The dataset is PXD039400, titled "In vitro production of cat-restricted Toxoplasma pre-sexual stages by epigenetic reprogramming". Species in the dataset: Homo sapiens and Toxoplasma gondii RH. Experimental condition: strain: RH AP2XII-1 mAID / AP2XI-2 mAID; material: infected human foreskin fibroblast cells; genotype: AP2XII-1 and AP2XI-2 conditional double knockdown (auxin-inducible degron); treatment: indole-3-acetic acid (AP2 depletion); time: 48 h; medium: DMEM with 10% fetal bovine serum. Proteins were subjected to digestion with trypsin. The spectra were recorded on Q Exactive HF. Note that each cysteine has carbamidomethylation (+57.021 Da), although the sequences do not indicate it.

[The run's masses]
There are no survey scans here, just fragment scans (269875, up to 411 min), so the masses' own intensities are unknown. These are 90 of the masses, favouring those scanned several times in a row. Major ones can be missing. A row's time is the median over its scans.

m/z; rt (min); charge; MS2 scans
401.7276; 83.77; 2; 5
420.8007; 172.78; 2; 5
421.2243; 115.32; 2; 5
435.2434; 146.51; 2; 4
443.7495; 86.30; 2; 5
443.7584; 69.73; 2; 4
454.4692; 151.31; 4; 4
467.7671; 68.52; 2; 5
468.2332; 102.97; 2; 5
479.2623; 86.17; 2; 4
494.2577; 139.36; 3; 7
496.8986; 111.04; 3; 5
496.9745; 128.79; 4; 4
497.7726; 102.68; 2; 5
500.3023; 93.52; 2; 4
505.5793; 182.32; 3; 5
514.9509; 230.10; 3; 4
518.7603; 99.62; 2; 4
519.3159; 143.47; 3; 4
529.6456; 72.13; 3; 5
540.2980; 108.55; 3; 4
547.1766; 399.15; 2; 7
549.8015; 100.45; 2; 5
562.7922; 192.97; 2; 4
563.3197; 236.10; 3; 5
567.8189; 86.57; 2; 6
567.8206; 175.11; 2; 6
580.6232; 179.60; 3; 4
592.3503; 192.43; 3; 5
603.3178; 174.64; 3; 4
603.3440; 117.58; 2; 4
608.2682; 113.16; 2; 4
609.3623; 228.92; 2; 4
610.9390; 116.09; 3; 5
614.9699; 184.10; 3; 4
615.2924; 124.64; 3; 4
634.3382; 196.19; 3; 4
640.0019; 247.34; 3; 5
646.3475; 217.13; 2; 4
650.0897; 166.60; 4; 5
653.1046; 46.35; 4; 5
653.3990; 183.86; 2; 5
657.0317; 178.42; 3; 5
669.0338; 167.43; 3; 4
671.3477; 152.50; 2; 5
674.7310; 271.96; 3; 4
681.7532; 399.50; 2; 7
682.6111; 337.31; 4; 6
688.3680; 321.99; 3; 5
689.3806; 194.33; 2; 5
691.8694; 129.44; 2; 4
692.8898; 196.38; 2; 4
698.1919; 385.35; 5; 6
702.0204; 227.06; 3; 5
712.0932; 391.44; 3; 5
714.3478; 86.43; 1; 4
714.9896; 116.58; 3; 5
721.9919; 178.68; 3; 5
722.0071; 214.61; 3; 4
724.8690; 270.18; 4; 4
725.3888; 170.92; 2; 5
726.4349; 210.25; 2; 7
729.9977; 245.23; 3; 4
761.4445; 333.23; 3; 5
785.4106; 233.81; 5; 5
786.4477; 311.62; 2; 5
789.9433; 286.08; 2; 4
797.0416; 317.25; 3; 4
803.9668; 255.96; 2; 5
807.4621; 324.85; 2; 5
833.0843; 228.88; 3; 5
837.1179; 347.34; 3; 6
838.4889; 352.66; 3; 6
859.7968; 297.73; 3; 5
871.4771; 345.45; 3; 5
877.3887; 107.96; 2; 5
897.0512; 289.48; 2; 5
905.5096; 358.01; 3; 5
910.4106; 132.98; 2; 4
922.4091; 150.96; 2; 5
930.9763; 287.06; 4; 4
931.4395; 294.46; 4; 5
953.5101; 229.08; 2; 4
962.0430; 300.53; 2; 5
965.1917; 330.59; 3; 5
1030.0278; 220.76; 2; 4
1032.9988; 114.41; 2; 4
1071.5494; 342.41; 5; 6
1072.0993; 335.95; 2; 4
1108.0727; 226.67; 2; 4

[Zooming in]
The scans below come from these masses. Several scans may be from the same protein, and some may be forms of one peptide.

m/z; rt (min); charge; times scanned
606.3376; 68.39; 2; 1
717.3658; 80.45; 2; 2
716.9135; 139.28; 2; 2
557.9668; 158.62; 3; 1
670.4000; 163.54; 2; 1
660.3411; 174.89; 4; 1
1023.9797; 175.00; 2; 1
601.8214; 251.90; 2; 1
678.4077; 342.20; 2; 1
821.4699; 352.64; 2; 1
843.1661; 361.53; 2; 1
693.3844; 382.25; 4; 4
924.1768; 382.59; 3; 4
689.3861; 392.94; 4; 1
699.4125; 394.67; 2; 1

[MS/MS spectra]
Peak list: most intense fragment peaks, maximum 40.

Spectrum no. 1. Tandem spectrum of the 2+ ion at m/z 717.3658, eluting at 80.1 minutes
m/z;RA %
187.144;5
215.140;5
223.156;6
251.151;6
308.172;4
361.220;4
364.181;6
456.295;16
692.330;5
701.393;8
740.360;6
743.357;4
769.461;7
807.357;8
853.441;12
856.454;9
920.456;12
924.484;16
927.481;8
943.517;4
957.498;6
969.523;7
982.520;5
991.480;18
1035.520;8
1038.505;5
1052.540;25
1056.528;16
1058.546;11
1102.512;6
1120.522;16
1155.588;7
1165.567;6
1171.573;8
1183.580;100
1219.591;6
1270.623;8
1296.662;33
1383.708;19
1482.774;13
First choice: HLMQALTYDVSR - very strong
Annotated peaks:
y3: 361.220
y6: 740.360
y7: 853.441
y8: 924.484
y9: 1052.540
y10: 1183.580
y11: 1296.662
b2: 251.151
y9-NH3: 1035.520
y10-H2O: 1165.567
b3-H2O: 364.181
a2: 223.156
internal LT-CO: 187.144
internal LT: 215.140

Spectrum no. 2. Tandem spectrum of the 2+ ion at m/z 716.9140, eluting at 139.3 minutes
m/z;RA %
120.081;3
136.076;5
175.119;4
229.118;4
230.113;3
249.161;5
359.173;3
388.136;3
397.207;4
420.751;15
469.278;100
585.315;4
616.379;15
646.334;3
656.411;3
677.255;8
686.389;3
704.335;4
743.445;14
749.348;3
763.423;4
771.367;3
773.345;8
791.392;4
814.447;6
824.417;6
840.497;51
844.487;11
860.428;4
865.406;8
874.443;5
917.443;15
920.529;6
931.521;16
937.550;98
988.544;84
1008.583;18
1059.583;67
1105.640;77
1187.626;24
First choice: LDVPAPPSASPLLR - very strong
Annotated peaks:
y1: 175.119
y6: 656.411
y7: 743.445
y8: 840.497
y8²⁺: 420.751
y9: 937.550
y9²⁺: 469.278
y10: 1008.583
y11: 1105.640
b2: 229.118
y9-NH3: 920.529

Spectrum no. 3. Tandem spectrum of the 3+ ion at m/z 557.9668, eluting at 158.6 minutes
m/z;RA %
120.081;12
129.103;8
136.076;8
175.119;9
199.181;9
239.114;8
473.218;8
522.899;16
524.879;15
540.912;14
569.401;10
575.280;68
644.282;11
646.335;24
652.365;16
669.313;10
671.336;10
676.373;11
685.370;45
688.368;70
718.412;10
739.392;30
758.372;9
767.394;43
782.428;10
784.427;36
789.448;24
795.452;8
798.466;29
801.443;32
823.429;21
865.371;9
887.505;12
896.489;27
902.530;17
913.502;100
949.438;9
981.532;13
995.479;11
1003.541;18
First choice: ASVLEEELLLGQDQK - weak
Annotated peaks:
y5: 575.280
y6: 688.368
y7: 801.443
y1-H2O: 129.103
y6-NH3: 671.336
y7-NH3: 784.427

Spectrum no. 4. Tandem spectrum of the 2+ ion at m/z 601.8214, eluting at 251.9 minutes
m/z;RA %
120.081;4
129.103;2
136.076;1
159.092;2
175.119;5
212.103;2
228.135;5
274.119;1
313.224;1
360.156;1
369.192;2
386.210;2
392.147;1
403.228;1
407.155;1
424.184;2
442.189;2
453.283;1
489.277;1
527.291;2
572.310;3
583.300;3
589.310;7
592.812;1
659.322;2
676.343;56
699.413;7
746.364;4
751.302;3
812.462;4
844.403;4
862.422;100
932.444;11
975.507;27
First choice: GGLLWSWIDR - very strong
Annotated peaks:
y1: 175.119
y3: 403.228
y4: 589.310
y5: 676.343
y6: 862.422
y7: 975.507
b3: 228.135
y5-NH3: 659.322
precursor-H2O²⁺: 592.812
internal WS: 274.119
imm(W): 159.092

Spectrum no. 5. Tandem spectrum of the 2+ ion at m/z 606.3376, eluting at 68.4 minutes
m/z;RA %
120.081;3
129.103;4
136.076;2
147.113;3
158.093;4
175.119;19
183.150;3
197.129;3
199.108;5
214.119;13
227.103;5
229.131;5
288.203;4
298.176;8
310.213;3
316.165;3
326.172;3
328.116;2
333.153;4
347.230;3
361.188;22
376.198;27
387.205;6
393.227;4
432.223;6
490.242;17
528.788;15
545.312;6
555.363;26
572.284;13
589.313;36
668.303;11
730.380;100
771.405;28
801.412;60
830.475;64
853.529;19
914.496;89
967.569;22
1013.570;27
First choice: TPVLAPSEELR - very strong
Annotated peaks:
y1: 175.119
y2: 288.203
y6: 730.380
y7: 801.412
y8: 914.496
y9: 1013.570
b2: 199.108
b3: 298.176
y1-NH3: 158.093
internal PV: 197.129
internal PVL: 310.213

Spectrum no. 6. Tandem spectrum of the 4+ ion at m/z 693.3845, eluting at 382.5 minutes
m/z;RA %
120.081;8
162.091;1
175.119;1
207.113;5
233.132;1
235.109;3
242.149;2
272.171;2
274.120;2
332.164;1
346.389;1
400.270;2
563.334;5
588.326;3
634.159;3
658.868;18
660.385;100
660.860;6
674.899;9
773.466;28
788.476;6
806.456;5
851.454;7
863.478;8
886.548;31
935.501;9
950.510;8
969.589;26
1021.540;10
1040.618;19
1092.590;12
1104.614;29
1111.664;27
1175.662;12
First choice: FSGASLLNHAVASVLQAAM[+15.9949]LIPYKPR - strong
Annotated peaks:
y1: 175.119
y2: 272.171
y3: 400.270
y4: 563.334
y5: 660.385
y6: 773.466
y7: 886.548
y9: 1104.614
y10: 1175.662
y10²⁺: 588.326
b2: 235.109
y8-CH4SO: 969.589
y10-CH4SO: 1111.664
b3-H2O: 274.120
a2: 207.113
internal LQ: 242.149
internal AM[+15.9949]L: 332.164
imm(F): 120.081

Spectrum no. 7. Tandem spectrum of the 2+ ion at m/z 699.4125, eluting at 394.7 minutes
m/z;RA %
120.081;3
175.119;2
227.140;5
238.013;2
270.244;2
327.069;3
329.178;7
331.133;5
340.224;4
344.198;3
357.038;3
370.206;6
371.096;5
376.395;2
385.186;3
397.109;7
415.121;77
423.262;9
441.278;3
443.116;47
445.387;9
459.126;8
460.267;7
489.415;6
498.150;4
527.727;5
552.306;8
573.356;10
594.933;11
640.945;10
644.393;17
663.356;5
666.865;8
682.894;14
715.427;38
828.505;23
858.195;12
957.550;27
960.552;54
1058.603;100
First choice: [+42.0106]-ALLTEIAALWVR - very strong
Annotated peaks:
y1: 175.119
y3: 460.267
y4: 573.356
y5: 644.393
y6: 715.427
y7: 828.505
y8: 957.550
y9: 1058.603
b2: 227.140
b3: 340.224
b4: 441.278
b4-H2O: 423.262
b5-H2O: 552.306

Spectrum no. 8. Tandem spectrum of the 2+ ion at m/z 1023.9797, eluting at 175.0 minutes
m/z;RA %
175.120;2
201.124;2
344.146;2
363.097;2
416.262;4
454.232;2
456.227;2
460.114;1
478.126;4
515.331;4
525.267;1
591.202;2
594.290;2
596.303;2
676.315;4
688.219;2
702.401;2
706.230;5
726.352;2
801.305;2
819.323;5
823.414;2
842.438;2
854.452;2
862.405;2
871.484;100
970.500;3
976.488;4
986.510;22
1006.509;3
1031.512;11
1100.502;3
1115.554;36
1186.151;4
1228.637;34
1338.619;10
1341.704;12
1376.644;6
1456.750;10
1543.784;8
First choice: DIDCSDLLEDPCVVIQR - very strong
Annotated peaks:
y1: 175.120
y3: 416.262
y4: 515.331
y7: 871.484
y8: 986.510
y9: 1115.554
y10: 1228.637
y12: 1456.750
y13: 1543.784
b3: 344.146
b6: 706.230
b7: 819.323
y7-NH3: 854.452
b6-H2O: 688.219
b7-H2O: 801.305
a2: 201.124
internal DCS: 363.097
internal PCVV: 456.227
internal DCSD: 478.126

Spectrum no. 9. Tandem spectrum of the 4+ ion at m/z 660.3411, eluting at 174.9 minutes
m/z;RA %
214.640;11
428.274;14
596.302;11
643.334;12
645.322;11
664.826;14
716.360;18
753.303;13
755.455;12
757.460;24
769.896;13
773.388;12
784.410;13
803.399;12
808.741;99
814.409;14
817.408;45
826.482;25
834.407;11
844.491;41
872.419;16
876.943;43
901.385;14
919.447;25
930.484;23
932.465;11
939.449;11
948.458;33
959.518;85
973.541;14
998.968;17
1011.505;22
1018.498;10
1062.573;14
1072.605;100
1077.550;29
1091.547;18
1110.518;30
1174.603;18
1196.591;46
First choice: TLGGRPEQTAWLHLGYWEDPRR - strong
Annotated peaks:
y3: 428.274
y3²⁺: 214.640
y9²⁺: 596.302
y10²⁺: 664.826
y12²⁺: 814.409
y15³⁺: 643.334
y17²⁺: 1077.550
y20³⁺: 808.741
b10: 1011.505

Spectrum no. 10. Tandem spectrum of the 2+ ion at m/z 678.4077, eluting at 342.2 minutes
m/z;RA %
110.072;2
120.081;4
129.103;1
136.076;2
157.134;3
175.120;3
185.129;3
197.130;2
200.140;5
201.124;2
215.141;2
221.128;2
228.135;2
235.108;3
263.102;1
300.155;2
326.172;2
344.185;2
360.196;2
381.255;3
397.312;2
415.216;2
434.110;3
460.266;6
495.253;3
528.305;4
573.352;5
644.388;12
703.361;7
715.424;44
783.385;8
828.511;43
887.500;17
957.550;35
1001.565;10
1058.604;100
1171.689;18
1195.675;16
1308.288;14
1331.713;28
Compared with scan 7, the neutral mass is about 42.01 Da lighter. Recurring here: scan 7's y1, y3, y4, y5, y6, y7, y8 and y9. Shifted by that mass: that scan's b2 to 185.129.
First choice: ALLTEIAALWVR - very strong
Annotated peaks:
y1: 175.120
y3: 460.266
y4: 573.352
y5: 644.388
y6: 715.424
y7: 828.511
y8: 957.550
y9: 1058.604
y10: 1171.689
b2: 185.129
b5: 528.305
b4-H2O: 381.255
a2: 157.134
internal LT-H2O: 197.130
internal LT: 215.141
internal LTE-H2O: 326.172
internal LTE: 344.185

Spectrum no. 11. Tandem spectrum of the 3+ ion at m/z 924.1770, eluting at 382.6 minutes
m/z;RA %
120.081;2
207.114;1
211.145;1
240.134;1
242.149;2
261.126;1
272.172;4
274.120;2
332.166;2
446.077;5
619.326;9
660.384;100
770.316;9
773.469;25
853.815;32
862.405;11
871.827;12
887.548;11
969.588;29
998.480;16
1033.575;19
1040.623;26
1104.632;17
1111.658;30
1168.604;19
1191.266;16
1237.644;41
Same neutral mass as scan 6, in a different charge state and at about the same time. Recurring here: scan 6's y2, y5, y6 and y9.
First choice: FSGASLLNHAVASVLQAAM[+15.9949]LIPYKPR - weak
Annotated peaks:
y2: 272.172
y5: 660.384
y6: 773.469
y8: 1033.575
y9: 1104.632
b12: 1168.604
y8-CH4SO: 969.588
y9-CH4SO: 1040.623
y10-CH4SO: 1111.658
b3-H2O: 274.120
b13-H2O: 1237.644
b13-H2O²⁺: 619.326
a2: 207.114
internal IP: 211.145
internal LQ: 242.149
internal M[+15.9949]L: 261.126
internal AM[+15.9949]L: 332.166
imm(F): 120.081

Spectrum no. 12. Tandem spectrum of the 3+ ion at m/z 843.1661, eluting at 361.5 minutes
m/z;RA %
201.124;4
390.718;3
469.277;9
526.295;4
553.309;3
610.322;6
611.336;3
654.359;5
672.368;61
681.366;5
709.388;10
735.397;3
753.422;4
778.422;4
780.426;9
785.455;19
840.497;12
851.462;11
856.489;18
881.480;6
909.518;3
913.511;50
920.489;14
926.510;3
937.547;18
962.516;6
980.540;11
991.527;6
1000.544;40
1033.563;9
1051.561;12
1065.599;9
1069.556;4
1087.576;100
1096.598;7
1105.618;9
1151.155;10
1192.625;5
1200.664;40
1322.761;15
First choice: LLGIEALLDRLDVPAPPSASPLLR isolated at M+1 - weak
Annotated peaks:
y8: 840.497
y9: 937.547
y9²⁺: 469.277
y11: 1105.618
y20²⁺: 1065.599
b12: 1322.761

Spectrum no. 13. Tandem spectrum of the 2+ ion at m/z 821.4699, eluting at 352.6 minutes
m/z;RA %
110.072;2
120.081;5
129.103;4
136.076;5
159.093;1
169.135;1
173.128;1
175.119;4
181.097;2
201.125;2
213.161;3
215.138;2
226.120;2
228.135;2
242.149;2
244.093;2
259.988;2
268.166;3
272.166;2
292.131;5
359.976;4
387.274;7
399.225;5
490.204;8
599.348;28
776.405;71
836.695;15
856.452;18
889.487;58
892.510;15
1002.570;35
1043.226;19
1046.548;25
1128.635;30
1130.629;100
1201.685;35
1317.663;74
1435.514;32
First choice: LVIDAGALLGLVW[+31.9898]NR - strong
Annotated peaks:
y1: 175.119
y6: 776.405
y7: 889.487
y8: 1002.570
y10: 1130.629
y11: 1201.685
b2: 213.161
y3-NH3: 490.204
internal GAL: 242.149
internal DAG: 244.093
internal VIDA: 399.225
imm(W): 159.093

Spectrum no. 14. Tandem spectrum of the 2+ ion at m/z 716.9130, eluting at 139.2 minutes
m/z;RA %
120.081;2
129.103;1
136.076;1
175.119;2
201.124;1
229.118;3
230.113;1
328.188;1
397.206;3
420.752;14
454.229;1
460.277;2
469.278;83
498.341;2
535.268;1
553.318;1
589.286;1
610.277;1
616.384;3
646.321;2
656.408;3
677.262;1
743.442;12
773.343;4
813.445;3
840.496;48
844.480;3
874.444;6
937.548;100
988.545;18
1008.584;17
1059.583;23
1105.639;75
The same precursor as scan 2 and at about the same time. The peaks in common include scan 2's y6, y7, y8, y8²⁺, y9, y9²⁺, y10 and y11.
First choice: LDVPAPPSASPLLR - very strong
Annotated peaks:
y1: 175.119
y4: 498.341
y6: 656.408
y7: 743.442
y8: 840.496
y8²⁺: 420.752
y9: 937.548
y9²⁺: 469.278
y10: 1008.584
y11: 1105.639
y11²⁺: 553.318
b2: 229.118
b3: 328.188
y9-H2O²⁺: 460.277
a2: 201.124

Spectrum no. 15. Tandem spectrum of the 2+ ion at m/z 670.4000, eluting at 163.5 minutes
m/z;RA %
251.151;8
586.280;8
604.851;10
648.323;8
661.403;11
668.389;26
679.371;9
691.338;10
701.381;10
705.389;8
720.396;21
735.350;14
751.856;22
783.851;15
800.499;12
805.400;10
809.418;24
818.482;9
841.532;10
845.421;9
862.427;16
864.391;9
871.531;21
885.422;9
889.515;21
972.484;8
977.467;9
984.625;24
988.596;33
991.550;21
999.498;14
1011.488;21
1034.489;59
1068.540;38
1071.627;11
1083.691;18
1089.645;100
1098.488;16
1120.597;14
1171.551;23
First choice: IHTFANLALLAR - strong
Annotated peaks:
y8: 841.532
y9: 988.596
y10: 1089.645
b2: 251.151
y10-H2O: 1071.627
y11-H2O²⁺: 604.851
precursor-H2O²⁺: 661.403
Looks chimeric with: QQVLALQSALLR (2+), giving y7 800.499, y8 871.531, y9 984.625, y10 1083.691

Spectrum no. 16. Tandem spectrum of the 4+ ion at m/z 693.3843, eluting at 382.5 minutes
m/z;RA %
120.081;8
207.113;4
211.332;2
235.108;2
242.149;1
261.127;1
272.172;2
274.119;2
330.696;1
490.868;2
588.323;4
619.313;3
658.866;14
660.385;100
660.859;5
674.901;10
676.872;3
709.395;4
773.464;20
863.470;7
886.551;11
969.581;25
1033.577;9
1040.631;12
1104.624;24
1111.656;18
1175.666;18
The same precursor as scan 6 and at about the same time. The peaks in common include that scan's b2, y2, y5, y6, y7, y9 and y10.
First choice: FSGASLLNHAVASVLQAAM[+15.9949]LIPYKPR - strong
Annotated peaks:
y2: 272.172
y5: 660.385
y5²⁺: 330.696
y6: 773.464
y7: 886.551
y8: 1033.577
y9: 1104.624
y10: 1175.666
b2: 235.108
y9-CH4SO: 1040.631
y10-CH4SO: 1111.656
b3-H2O: 274.119
b13-H2O²⁺: 619.313
a2: 207.113
internal LQ: 242.149
internal M[+15.9949]L: 261.127
imm(F): 120.081

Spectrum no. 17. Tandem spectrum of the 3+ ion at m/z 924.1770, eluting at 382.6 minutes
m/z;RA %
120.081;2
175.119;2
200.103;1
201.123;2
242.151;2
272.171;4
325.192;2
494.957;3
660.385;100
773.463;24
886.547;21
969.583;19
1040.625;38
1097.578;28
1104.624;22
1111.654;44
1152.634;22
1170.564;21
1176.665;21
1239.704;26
The same neutral mass as scan 6, at another charge and at about the same time. The peaks in common include scan 6's y1, y2, y5, y6, y7 and y9.
First choice: FSGASLLNHAVASVLQAAM[+15.9949]LIPYKPR - strong
Annotated peaks:
y1: 175.119
y2: 272.171
y5: 660.385
y6: 773.463
y7: 886.547
y9: 1104.624
b11: 1097.578
y8-CH4SO: 969.583
y9-CH4SO: 1040.625
y21-NH3²⁺: 1152.634
internal QA: 200.103
internal SL: 201.123
internal LQ: 242.151
imm(F): 120.081

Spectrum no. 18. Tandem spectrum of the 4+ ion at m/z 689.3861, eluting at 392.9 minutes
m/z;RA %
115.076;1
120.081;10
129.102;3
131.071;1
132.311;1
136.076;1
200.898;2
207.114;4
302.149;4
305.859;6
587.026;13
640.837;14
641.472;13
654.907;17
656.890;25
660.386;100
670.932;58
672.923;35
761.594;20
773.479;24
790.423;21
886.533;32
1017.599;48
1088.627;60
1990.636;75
Against scan 16, the neutral mass is about 15.99 Da lighter. Shared peaks include that scan's y5 and y6. Moved by the same mass: that scan's y8 to 1017.599, y9 to 1088.627.
First choice: FSGASLLNHAVASVLQAAMLIPYKPR - weak
Annotated peaks:
y5: 660.386
y6: 773.479
y8: 1017.599
y9: 1088.627
b8: 790.423
a2: 207.114
imm(F): 120.081
imm(Y): 136.076

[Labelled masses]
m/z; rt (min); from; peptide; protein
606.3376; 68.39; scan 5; TPVLAPSEELR; Fatty acyl-CoA desaturase, putative (A0A125YNX2)
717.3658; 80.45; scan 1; HLMQALTYDVSR; Fatty acyl-CoA desaturase, putative (A0A125YNX2)
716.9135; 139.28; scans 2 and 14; LDVPAPPSASPLLR; Fatty acyl-CoA desaturase, putative (A0A125YNX2)
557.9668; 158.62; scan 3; ASVLEEELLLGQDQK (uncertain); Fatty acyl-CoA desaturase, putative (A0A125YNX2), if the peptide is right
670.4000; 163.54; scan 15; IHTFANLALLAR; Fatty acyl-CoA desaturase, putative (A0A125YNX2)
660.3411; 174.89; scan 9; TLGGRPEQTAWLHLGYWEDPRR; Fatty acyl-CoA desaturase, putative (A0A125YNX2)
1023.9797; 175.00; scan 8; DIDCSDLLEDPCVVIQR; Fatty acyl-CoA desaturase, putative (A0A125YNX2)
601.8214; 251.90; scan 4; GGLLWSWIDR; Fatty acyl-CoA desaturase, putative (A0A125YNX2)
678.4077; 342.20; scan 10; ALLTEIAALWVR; Fatty acyl-CoA desaturase, putative (A0A125YNX2)
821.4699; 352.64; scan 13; LVIDAGALLGLVW[+31.9898]NR; Fatty acyl-CoA desaturase, putative (A0A125YNX2)
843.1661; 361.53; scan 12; LLGIEALLDRLDVPAPPSASPLLR isolated at M+1 (uncertain); Fatty acyl-CoA desaturase, putative (A0A125YNX2), if the peptide is right
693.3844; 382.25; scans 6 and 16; FSGASLLNHAVASVLQAAM[+15.9949]LIPYKPR; Fatty acyl-CoA desaturase, putative (A0A125YNX2)
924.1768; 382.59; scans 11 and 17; FSGASLLNHAVASVLQAAM[+15.9949]LIPYKPR; Fatty acyl-CoA desaturase, putative (A0A125YNX2)
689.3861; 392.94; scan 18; FSGASLLNHAVASVLQAAMLIPYKPR (uncertain); Fatty acyl-CoA desaturase, putative (A0A125YNX2), if the peptide is right
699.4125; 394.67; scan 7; [+42.0106]-ALLTEIAALWVR; Fatty acyl-CoA desaturase, putative (A0A125YNX2)

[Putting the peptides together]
- Scans 1, 2, 4, 5, 6, 7, 8, 9, 10, 13, 14, 15, 16 and 17: 10 peptides of Fatty acyl-CoA desaturase, putative (BN1205_092570, A0A125YNX2, Toxoplasma gondii). These scans cover residues 2-13, 19-40, 499-515, 623-637, 689-700, 725-738, 775-800, 924-933, 942-953 and 1019-1029 of its 1042 residues. Scans 3, 11, 12 and 18 may belong here too.